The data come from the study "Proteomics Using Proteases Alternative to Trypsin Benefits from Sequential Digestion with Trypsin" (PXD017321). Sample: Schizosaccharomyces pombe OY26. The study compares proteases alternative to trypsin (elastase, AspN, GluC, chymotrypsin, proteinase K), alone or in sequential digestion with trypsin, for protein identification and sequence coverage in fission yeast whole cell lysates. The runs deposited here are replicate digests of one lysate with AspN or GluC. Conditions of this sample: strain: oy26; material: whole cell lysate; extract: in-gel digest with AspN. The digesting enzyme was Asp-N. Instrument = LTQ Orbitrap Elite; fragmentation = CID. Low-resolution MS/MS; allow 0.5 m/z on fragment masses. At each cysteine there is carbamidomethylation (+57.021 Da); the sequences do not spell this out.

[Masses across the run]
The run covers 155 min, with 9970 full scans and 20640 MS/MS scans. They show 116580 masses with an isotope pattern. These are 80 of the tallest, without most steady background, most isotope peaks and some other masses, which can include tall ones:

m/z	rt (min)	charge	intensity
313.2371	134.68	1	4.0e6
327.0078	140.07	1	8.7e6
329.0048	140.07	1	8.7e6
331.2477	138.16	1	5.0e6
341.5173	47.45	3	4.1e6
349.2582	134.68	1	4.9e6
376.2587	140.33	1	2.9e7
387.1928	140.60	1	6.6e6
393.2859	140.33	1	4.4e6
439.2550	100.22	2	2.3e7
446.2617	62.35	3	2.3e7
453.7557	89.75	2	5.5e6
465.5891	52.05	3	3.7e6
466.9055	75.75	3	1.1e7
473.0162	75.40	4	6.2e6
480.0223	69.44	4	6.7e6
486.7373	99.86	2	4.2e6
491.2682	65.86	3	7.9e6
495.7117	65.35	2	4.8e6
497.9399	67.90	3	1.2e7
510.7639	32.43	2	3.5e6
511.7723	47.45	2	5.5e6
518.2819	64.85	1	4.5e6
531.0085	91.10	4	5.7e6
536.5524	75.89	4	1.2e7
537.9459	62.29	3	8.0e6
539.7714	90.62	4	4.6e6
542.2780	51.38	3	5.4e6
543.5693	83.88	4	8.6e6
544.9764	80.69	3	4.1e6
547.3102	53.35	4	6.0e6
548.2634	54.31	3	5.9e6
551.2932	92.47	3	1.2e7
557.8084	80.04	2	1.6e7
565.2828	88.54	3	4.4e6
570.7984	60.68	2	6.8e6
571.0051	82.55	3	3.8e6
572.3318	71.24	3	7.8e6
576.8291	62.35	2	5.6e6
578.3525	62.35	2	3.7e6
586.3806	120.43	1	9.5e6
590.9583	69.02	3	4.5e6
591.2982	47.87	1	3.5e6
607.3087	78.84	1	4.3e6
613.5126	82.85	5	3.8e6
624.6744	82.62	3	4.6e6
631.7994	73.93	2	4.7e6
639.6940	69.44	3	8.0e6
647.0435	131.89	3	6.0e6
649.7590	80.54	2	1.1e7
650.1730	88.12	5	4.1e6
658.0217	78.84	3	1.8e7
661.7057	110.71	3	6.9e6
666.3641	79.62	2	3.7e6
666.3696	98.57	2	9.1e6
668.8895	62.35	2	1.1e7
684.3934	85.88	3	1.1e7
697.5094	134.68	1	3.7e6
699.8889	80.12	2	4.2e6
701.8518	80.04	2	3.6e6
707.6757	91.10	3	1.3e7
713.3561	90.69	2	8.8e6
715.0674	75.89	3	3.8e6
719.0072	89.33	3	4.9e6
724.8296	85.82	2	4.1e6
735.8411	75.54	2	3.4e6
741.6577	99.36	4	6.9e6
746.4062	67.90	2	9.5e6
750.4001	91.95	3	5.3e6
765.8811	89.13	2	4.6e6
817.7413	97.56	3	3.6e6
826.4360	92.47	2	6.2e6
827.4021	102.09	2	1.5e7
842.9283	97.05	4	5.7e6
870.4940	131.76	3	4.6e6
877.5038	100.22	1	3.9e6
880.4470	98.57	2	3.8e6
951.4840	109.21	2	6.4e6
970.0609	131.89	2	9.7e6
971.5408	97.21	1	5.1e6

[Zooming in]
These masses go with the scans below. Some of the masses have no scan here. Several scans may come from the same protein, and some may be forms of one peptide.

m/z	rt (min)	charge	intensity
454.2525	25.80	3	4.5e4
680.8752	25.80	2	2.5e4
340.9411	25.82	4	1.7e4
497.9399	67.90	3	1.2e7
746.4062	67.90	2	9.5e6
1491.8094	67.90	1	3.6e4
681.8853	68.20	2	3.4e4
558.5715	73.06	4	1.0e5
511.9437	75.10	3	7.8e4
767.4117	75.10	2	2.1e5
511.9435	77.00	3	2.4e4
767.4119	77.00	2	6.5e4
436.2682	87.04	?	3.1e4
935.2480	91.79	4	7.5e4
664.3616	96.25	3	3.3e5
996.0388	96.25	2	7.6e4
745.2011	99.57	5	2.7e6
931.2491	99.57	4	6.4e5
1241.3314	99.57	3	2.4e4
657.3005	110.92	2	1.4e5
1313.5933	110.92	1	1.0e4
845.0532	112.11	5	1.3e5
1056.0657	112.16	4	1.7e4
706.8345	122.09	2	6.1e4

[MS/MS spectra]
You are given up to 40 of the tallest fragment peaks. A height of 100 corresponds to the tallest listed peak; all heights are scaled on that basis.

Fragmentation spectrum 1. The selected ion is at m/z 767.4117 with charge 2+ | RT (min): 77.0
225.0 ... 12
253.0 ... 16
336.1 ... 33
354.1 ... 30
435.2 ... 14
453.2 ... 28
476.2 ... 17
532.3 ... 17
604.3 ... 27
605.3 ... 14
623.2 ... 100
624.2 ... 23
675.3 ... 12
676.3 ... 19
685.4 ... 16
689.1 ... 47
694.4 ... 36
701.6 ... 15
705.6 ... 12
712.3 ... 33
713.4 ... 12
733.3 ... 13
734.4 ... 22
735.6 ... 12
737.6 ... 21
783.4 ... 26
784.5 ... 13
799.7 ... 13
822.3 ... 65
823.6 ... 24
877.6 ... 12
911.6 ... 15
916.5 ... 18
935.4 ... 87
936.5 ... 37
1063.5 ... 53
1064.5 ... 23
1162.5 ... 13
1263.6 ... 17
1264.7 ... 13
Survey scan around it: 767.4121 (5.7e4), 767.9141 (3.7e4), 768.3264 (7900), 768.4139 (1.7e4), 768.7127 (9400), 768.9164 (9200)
Top candidate: [Acetyl]-DLTVKLAKPTNYE - 85%
Explained peaks:
y5	623.2
y7	822.3
y8	935.4
y9	1063.5
y9(2+)	532.3
y10	1162.5
y11	1263.6
y12(2+)	689.1
b6	712.3
b7	783.4
b8	911.6
y6-H2O	733.3
b2-H2O	253.0
b3-H2O	354.1
b4-H2O	453.2
b6-H2O or b12(2+)	694.4
y5 isotope	624.2
b6 isotope	713.4
b7 isotope	784.5
y8 isotope	936.5
y9 isotope	1064.5
y11 isotope	1264.7

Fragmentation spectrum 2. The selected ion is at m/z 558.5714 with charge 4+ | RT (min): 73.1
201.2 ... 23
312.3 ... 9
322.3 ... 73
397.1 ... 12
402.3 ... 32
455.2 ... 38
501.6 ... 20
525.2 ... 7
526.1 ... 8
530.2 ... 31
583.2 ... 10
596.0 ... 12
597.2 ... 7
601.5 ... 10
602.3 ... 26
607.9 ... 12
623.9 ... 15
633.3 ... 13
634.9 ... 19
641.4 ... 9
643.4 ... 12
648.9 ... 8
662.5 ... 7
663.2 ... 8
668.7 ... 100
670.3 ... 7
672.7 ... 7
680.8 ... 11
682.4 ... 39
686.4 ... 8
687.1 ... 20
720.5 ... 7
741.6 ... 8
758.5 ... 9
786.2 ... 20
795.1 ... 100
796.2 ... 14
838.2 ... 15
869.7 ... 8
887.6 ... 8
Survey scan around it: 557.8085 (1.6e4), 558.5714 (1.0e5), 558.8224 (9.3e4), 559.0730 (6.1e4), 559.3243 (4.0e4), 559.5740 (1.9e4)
Top candidate: DLTVKLAKPTNYEDIKAAIK - 99%
Explained peaks:
y4	402.3
y5	530.2
y6	643.4
y6(2+)	322.3
y7	758.5
y8	887.6
y11(2+)	633.3
y12(3+)	455.2
y15(2+)	838.2
y18(3+)	668.7
b6	670.3
b14(2+)	795.1
b10-H2O(2+)	525.2
a2	201.2

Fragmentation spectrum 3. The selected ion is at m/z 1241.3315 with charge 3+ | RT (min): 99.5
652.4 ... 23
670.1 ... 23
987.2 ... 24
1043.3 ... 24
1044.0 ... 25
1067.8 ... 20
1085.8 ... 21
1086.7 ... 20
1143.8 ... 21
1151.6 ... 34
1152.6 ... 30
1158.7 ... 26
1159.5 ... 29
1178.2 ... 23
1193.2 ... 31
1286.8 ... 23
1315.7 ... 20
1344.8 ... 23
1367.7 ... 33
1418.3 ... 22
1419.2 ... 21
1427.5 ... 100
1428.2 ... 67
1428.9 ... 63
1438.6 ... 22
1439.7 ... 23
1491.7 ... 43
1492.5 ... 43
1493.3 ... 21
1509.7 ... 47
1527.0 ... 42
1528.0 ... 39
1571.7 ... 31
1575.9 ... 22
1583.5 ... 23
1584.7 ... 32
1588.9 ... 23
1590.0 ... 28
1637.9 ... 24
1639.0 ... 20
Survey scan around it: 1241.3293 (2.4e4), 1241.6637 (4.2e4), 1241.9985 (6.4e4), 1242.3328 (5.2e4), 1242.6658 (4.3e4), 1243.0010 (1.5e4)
Top candidate: DLTVKLAKPTNYEDIKAAIKAASEGPMKGVLGYTE - 90%
Explained peaks:
y11	1151.6
y13	1367.7
y14	1438.6
y15	1509.7
y16	1637.9
y27(2+)	1427.5
y28(2+)	1491.7
y29(2+)	1527.0
y30(2+)	1583.5
b12	1344.8
b14	1588.9
b19(2+)	1043.3
b22(2+)	1178.2
b27(2+)	1428.9
b33(3+)	1158.7
y27-H2O(2+)	1418.3
b6-H2O	652.4
b14-NH3	1571.7
y21(2+) or b10	1067.8
y11 isotope	1152.6
y14 isotope	1439.7
b14 isotope	1590.0
y16 isotope	1639.0

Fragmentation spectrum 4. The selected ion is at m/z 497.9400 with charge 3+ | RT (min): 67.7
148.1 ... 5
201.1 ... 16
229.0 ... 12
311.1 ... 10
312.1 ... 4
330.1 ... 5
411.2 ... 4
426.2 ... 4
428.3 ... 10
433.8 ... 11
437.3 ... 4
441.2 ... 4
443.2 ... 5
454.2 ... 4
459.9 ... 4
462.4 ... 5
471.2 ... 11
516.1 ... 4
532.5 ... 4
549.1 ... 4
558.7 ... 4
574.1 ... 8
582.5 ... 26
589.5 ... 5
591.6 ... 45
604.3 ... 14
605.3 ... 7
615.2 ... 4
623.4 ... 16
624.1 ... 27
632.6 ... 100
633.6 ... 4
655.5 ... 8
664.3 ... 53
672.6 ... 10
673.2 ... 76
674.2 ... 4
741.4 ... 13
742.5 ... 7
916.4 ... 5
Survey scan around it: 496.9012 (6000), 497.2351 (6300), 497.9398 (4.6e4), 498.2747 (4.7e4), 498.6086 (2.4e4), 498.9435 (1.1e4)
Relative to scan 1, this peptide measures about 42.01 Da lighter. Shared peaks include scan 1's y5 and y9(2+). Shifted by that mass: that scan's b7 to 741.4.
Top candidate: DLTVKLAKPTNYE - 99%
Explained peaks:
y1	148.1
y2	311.1
y5	623.4
y9(2+)	532.5
y11(2+)	632.6
b2	229.0
b3	330.1
b7	741.4
b11(2+)	591.6
b12(2+)	673.2
b4-H2O	411.2
b8-H2O(2+)	426.2
a2	201.1
b12-H2O(2+) or b12-NH3(2+)	664.3
b7 isotope	742.5

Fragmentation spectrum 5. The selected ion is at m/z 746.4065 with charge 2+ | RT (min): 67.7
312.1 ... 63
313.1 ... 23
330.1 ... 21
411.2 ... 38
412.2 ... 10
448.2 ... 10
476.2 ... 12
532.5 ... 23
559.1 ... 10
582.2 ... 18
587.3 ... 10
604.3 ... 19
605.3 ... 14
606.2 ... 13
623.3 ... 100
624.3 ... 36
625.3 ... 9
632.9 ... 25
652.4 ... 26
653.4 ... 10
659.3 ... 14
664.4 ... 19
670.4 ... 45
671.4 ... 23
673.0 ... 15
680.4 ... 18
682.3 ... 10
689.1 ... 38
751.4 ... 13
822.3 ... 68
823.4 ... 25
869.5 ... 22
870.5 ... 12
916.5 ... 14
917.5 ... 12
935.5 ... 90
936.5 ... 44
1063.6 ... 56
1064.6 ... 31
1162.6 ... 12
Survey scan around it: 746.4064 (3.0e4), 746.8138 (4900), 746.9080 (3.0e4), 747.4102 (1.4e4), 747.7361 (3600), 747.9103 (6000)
Same neutral mass as scan 4, at another charge and at about the same time. Recurring here: that scan's b3, b12(2+), y5 and y9(2+).
Top candidate: DLTVKLAKPTNYE - 99%
Explained peaks:
y5	623.3
y6	751.4
y7	822.3
y8	935.5
y9	1063.6
y9(2+)	532.5
y10	1162.6
y12(2+)	689.1
b3	330.1
b6	670.4
b8	869.5
b12(2+)	673.0
b3-H2O	312.1
b4-H2O	411.2
b6-H2O	652.4
b4-H2O isotope	412.2
y5 isotope	624.3
b6 isotope	671.4
y7 isotope	823.4
b8 isotope	870.5
y8 isotope	936.5
y9 isotope	1064.6

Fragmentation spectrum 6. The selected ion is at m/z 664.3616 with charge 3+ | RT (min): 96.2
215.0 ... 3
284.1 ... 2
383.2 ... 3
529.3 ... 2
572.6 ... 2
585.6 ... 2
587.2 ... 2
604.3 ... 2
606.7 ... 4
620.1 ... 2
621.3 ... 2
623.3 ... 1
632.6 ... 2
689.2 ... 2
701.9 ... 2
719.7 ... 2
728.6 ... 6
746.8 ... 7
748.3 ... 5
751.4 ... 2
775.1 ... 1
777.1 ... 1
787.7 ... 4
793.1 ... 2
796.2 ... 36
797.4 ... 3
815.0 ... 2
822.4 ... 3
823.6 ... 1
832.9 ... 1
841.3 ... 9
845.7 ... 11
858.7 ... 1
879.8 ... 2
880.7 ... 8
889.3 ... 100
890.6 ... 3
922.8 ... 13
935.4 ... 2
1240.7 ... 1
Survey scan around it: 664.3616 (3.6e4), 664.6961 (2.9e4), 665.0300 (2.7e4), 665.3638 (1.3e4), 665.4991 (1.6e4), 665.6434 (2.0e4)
Against scan 5, this peptide measures about 499.26 Da heavier. Shared peaks include scan 5's y6, y7 and y8. Moved by the same mass, divided by the ion's charge: scan 5's b12(2+) to 922.8 (b17(2+) here).
Top candidate: DVSVVDLTVKLAKPTNYE - 99%
Explained peaks:
y6	751.4
y7	822.4
y8	935.4
y11(2+)	632.6
y14(2+)	796.2
y15(2+)	845.7
y16(2+)	889.3
b2	215.0
b11(2+)	585.6
b12	1240.7
b16(2+)	841.3
b17(2+)	922.8
b3-H2O	284.1
b4-H2O	383.2

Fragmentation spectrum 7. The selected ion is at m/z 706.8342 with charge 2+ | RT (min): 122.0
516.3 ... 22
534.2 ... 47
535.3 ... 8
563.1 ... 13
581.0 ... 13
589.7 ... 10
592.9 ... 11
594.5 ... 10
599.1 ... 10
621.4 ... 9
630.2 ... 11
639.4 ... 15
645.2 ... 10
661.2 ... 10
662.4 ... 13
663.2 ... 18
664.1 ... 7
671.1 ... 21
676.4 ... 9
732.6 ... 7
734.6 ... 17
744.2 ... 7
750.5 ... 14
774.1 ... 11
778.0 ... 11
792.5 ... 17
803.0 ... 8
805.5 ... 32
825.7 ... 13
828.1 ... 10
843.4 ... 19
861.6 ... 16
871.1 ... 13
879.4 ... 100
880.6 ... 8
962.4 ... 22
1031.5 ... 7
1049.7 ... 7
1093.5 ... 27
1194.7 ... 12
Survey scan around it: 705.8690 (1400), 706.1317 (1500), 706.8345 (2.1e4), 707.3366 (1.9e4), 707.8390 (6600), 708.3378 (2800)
Top candidate: DTFGIEEGLMTTV - 99%
Explained peaks:
y6	621.4
y7	750.5
y8	879.4
y10	1049.7
b5	534.2
b6	663.2
b7	792.5
b9	962.4
b10	1093.5
b11	1194.7
y7-H2O	732.6
y10-H2O	1031.5
b5-H2O	516.3
b6-H2O	645.2
b5 isotope	535.3
b6 isotope	664.1

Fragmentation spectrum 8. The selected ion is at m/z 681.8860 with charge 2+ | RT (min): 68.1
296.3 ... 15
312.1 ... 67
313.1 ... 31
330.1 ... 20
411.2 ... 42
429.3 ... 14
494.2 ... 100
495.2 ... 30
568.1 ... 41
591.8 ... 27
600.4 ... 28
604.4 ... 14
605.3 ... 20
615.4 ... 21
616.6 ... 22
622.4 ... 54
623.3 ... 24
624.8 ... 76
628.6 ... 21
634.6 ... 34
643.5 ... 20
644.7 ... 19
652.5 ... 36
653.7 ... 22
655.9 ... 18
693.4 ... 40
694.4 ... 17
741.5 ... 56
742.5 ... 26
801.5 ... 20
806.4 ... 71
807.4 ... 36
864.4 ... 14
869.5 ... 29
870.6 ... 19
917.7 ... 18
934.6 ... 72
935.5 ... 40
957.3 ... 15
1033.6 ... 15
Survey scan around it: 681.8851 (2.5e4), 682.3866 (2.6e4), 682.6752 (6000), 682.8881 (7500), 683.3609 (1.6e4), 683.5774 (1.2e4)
Relative to scan 4, the neutral mass is about 129.04 Da lighter. The peaks in common include that scan's b3 and b7. Shifted by that mass, divided by the ion's charge: scan 4's y5 to 494.2 (y4 here), y11(2+) to 568.1 (y10(2+) here).
Top candidate: DLTVKLAKPTNY - 99%
Explained peaks:
y2	296.3
y4	494.2
y5	622.4
y6	693.4
y7	806.4
y8	934.6
y9	1033.6
y10(2+)	568.1
b3	330.1
b4	429.3
b7	741.5
b8	869.5
y5-H2O	604.4
y5-NH3	605.3
y11-H2O(2+)	615.4
b3-H2O	312.1
b4-H2O	411.2
b6-H2O	652.5
y4 isotope	495.2
y5 isotope	623.3
y6 isotope	694.4
b7 isotope	742.5
y7 isotope	807.4
b8 isotope	870.6
y8 isotope	935.5

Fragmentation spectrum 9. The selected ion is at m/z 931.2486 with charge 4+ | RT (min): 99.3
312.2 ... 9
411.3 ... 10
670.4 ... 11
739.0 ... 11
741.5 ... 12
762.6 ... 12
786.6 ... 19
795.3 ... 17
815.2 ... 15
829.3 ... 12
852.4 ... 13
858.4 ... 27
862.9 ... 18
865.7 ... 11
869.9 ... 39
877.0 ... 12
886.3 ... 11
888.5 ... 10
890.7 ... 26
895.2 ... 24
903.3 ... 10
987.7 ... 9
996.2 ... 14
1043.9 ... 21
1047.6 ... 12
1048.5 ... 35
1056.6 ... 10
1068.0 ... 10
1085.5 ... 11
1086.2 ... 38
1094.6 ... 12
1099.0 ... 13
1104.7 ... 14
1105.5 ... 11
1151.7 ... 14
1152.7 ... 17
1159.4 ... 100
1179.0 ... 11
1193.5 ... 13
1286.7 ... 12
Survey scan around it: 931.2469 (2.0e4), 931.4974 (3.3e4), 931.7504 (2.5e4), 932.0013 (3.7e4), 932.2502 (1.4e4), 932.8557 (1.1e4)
Top candidate: DLTVKLAKPTNYEDIKAAIKAASEGPMKGVLGYTE - 90%
Explained peaks:
y10	1094.6
y11	1151.7
b6	670.4
b7	741.5
b8	869.9
b14(2+)	795.3
b23(3+)	815.2
b25(3+)	877.0
b31(3+)	1085.5
b32(3+)	1104.7
b3-H2O	312.2
b4-H2O	411.3

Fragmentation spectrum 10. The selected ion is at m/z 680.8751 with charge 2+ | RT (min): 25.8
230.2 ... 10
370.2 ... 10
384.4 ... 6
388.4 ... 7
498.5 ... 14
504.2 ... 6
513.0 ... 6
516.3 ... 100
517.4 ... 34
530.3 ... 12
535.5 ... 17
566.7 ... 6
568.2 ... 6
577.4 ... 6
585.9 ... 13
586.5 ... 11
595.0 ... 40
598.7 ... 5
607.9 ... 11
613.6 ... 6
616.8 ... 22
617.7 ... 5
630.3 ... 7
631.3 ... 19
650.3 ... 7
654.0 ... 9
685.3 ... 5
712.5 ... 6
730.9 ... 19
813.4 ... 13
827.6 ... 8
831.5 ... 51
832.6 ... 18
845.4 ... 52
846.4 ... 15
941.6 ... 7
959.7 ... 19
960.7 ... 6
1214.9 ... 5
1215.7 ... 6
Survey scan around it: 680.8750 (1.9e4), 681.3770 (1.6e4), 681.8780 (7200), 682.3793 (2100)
Top candidate: TATQKTVDGPSKK - 99%
Explained peaks:
y5	516.3
y8	831.5
y9	959.7
y11(2+)	595.0
y12(2+)	630.3
b5	530.3
b8	845.4
b12(2+)	607.9
y8-H2O	813.4
y9-H2O	941.6
y11-H2O(2+)	585.9
b8-H2O	827.6
y6 or b6	631.3
y5 isotope	517.4
y8 isotope	832.6
b8 isotope	846.4
y9 isotope	960.7

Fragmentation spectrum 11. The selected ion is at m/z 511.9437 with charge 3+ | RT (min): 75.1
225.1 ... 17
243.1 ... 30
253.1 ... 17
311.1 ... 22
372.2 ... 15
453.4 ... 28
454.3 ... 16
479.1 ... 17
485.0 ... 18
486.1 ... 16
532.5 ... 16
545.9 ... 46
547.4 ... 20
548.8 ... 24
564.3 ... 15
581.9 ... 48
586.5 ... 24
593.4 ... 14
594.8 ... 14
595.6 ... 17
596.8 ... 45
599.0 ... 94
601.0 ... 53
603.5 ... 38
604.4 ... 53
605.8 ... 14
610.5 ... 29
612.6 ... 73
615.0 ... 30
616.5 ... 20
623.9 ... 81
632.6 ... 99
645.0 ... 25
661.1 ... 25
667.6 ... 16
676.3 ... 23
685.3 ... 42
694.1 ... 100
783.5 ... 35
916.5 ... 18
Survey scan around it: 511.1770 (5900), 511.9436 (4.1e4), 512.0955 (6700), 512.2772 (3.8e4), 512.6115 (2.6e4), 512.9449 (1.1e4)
Relative to scan 5, this peptide measures about 42.01 Da heavier. Recurring here: scan 5's y9(2+). Moved by the same mass, divided by the ion's charge: that scan's b3 to 372.2, b12(2+) to 694.1.
Top candidate: [Acetyl]-DLTVKLAKPTNYE - 85%
Explained peaks:
y2	311.1
y9(2+)	532.5
y10(2+)	581.9
y11(2+)	632.6
b3	372.2
b7	783.5
b11(2+)	612.6
b12(2+)	694.1
b2-H2O	253.1
b11-H2O(2+)	603.5
a2	243.1

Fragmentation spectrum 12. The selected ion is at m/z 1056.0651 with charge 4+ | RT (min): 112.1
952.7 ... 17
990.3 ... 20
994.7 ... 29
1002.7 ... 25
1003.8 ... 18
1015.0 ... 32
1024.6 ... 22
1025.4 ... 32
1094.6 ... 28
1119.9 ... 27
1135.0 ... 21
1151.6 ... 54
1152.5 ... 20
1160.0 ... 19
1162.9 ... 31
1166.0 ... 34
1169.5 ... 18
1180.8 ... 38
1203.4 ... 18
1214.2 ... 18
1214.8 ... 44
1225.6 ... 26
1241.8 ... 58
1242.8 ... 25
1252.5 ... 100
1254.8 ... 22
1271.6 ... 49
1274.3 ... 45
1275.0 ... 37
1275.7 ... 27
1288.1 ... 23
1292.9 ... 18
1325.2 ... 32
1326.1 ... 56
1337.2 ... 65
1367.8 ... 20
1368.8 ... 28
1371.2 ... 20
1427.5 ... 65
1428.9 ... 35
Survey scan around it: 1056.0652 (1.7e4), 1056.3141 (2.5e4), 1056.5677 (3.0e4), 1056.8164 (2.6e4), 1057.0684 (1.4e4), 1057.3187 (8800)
Compared with scan 3, the neutral mass is about 499.26 Da heavier. The peaks in common include that scan's y11, y13 and y27(2+). Moved by the same mass, divided by the ion's charge: scan 3's b19(2+) to 1292.9 (b24(2+) here), b33(3+) to 1325.2 (b38(3+) here).
Top candidate: DVSVVDLTVKLAKPTNYEDIKAAIKAASEGPMKGVLGYTE - 90%
Explained peaks:
y10	1094.6
y11	1151.6
y13	1367.8
y24(2+)	1271.6
y27(2+)	1427.5
y28(3+)	994.7
b11	1169.5
b13	1368.8
b24(2+)	1292.9
b29(3+)	1024.6
b35(3+)	1214.2
b38(3+)	1325.2
y11 isotope	1152.5

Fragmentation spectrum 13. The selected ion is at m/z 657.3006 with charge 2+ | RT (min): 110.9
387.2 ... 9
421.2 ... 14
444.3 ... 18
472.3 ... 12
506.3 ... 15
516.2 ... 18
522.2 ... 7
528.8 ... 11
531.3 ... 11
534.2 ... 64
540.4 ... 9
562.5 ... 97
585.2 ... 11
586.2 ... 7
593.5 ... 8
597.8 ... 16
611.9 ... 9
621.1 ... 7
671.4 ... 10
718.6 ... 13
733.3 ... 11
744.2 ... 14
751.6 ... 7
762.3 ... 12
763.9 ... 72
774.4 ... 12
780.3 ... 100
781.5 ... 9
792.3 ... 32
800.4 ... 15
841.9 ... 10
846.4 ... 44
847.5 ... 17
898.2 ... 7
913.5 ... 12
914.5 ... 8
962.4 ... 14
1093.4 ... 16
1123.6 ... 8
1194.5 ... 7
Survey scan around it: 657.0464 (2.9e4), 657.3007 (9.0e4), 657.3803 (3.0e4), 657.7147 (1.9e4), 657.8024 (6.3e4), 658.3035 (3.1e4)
Compared with scan 7, the neutral mass is about 99.07 Da lighter. Recurring here: scan 7's b5, b7, b9, b10 and b11. Moved by the same mass: that scan's y6 to 522.2 (y5 here), y8 to 780.3 (y7 here).
Top candidate: DTFGIEEGLMTT - 99%
Explained peaks:
y5	522.2
y7	780.3
b4	421.2
b5	534.2
b7	792.3
b9	962.4
b10	1093.4
b11	1194.5
y7-H2O	762.3
b5-H2O	516.2
a5	506.3
y7 isotope	781.5

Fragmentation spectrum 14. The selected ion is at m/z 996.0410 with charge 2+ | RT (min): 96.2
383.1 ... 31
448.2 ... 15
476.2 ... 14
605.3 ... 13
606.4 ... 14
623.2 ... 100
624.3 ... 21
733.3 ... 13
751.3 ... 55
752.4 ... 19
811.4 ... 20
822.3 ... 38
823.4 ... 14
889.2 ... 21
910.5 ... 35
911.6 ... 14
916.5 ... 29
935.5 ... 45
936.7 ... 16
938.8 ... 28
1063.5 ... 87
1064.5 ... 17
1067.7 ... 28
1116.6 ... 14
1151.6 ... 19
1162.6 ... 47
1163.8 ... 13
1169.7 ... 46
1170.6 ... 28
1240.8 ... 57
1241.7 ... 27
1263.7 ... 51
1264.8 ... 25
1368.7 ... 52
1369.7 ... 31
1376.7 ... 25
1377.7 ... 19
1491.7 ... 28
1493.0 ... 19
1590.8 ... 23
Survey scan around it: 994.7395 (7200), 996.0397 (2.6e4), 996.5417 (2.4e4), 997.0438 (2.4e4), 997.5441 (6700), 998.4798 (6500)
The same neutral mass as scan 6, at another charge and at about the same time. The peaks in common include that scan's b12, y6, y7, y8 and y16(2+).
Top candidate: DVSVVDLTVKLAKPTNYE - 99%
Explained peaks:
y5	623.2
y6	751.3
y7	822.3
y8	935.5
y9	1063.5
y10	1162.6
y11	1263.7
y12	1376.7
y13	1491.7
y14	1590.8
y16(2+)	889.2
y17(2+)	938.8
b11	1169.7
b12	1240.8
b13	1368.7
y5-H2O	605.3
y6-H2O	733.3
b4-H2O	383.1
b8-H2O	811.4
b9-H2O	910.5
b11-H2O	1151.6
y5 isotope	624.3
y6 isotope	752.4
y7 isotope	823.4
b9-H2O isotope	911.6
y9 isotope	1064.5
y10 isotope	1163.8
b11 isotope	1170.6
b12 isotope	1241.7
y11 isotope	1264.8
b13 isotope	1369.7
y12 isotope	1377.7

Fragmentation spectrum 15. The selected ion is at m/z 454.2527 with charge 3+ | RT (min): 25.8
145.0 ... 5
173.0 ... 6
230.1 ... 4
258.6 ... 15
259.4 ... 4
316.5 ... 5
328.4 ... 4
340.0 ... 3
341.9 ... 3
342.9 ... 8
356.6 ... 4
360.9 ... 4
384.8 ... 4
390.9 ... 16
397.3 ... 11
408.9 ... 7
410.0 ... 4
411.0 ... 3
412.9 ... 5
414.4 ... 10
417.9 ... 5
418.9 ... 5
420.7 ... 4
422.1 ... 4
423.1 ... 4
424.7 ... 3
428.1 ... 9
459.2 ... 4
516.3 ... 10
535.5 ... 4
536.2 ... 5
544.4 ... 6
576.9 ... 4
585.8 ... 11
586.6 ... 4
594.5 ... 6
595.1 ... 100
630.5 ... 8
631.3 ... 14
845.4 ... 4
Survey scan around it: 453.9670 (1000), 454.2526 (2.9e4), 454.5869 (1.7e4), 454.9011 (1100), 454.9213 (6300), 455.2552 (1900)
The same neutral mass as scan 10, in a different charge state and at about the same time. The peaks in common include scan 10's b8, y5, y11(2+) and y12(2+).
Top candidate: TATQKTVDGPSKK - 99%
Explained peaks:
y4	459.2
y4(2+)	230.1
y5	516.3
y5(2+)	258.6
y10(2+)	544.4
y11(2+)	595.1
y11(3+)	397.3
y12(2+)	630.5
b2	173.0
b8	845.4
y11-H2O(2+)	585.8
y11-H2O(3+)	390.9
b8-H2O(2+)	414.4
y6 or b6	631.3

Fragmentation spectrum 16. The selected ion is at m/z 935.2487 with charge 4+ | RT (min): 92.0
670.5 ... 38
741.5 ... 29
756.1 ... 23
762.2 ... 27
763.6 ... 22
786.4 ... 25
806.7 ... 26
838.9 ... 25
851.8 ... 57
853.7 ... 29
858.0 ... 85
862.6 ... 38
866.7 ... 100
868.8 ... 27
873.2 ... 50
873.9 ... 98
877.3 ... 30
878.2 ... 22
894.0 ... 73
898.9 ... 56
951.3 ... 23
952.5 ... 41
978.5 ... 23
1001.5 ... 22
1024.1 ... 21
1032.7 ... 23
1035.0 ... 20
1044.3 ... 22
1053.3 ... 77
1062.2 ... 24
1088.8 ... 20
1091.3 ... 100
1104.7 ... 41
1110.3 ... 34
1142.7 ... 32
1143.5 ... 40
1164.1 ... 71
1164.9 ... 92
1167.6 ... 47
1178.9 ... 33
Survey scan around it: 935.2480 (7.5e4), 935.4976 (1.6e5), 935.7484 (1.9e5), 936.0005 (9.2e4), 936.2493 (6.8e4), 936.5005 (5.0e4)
Compared with scan 9, this peptide measures about 16.00 Da heavier. The peaks in common include that scan's b6 and b7. Moved by the same mass: scan 9's y11 to 1167.6.
Top candidate: DLTVKLAKPTNYEDIKAAIKAASEGPM[Oxidation]KGVLGYTE - 90%
Explained peaks:
y8	866.7
y11	1167.6
y15(2+)	763.6
b6	670.5
b7	741.5
b17(2+)	951.3
b21(2+)	1142.7
b24(3+)	858.0
b33(3+)	1164.1

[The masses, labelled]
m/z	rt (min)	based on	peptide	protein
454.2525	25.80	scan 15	TATQKTVDGPSKK	tdh1 (or a close relative)
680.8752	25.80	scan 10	TATQKTVDGPSKK	tdh1 (or a close relative)
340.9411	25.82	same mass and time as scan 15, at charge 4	TATQKTVDGPSKK	tdh1 (or a close relative)
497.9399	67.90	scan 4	DLTVKLAKPTNYE	tdh1 (or a close relative)
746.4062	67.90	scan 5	DLTVKLAKPTNYE	tdh1 (or a close relative)
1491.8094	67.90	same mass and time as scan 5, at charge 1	DLTVKLAKPTNYE	tdh1 (or a close relative)
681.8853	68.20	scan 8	DLTVKLAKPTNY	tdh1 (or a close relative)
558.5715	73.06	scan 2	DLTVKLAKPTNYEDIKAAIK	tdh1 (or a close relative)
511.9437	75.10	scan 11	[Acetyl]-DLTVKLAKPTNYE	tdh1 (or a close relative)
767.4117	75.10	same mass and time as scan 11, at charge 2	[Acetyl]-DLTVKLAKPTNYE	tdh1 (or a close relative)
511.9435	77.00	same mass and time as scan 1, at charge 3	[Acetyl]-DLTVKLAKPTNYE	tdh1 (or a close relative)
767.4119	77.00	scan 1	[Acetyl]-DLTVKLAKPTNYE	tdh1 (or a close relative)
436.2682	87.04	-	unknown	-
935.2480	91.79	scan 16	DLTVKLAKPTNYEDIKAAIKAASEGPM[Oxidation]KGVLGYTE	tdh1 (or a close relative)
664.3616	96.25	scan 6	DVSVVDLTVKLAKPTNYE	tdh1 (or a close relative)
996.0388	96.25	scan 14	DVSVVDLTVKLAKPTNYE	tdh1 (or a close relative)
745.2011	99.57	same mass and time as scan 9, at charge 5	DLTVKLAKPTNYEDIKAAIKAASEGPMKGVLGYTE	tdh1 (or a close relative)
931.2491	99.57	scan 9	DLTVKLAKPTNYEDIKAAIKAASEGPMKGVLGYTE	tdh1 (or a close relative)
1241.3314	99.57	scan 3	DLTVKLAKPTNYEDIKAAIKAASEGPMKGVLGYTE	tdh1 (or a close relative)
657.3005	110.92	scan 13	DTFGIEEGLMTT	tdh1 (or a close relative)
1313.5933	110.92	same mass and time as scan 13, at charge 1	DTFGIEEGLMTT	tdh1 (or a close relative)
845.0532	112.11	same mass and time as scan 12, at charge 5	DVSVVDLTVKLAKPTNYEDIKAAIKAASEGPMKGVLGYTE	tdh1 (or a close relative)
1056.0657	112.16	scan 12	DVSVVDLTVKLAKPTNYEDIKAAIKAASEGPMKGVLGYTE	tdh1 (or a close relative)
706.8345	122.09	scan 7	DTFGIEEGLMTTV	tdh1 (or a close relative)

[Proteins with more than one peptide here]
- Scans 1, 2, 3, 4, 5, 6, 7, 8, 9, 10, 11, 12, 13, 14, 15 and 16: 9 peptides of Glyceraldehyde-3-phosphate dehydrogenase 1 (tdh1, P78958). These scans cover residues 166-178, 182-194 and 239-278 of its 336 residues. Each could also come from a close relative.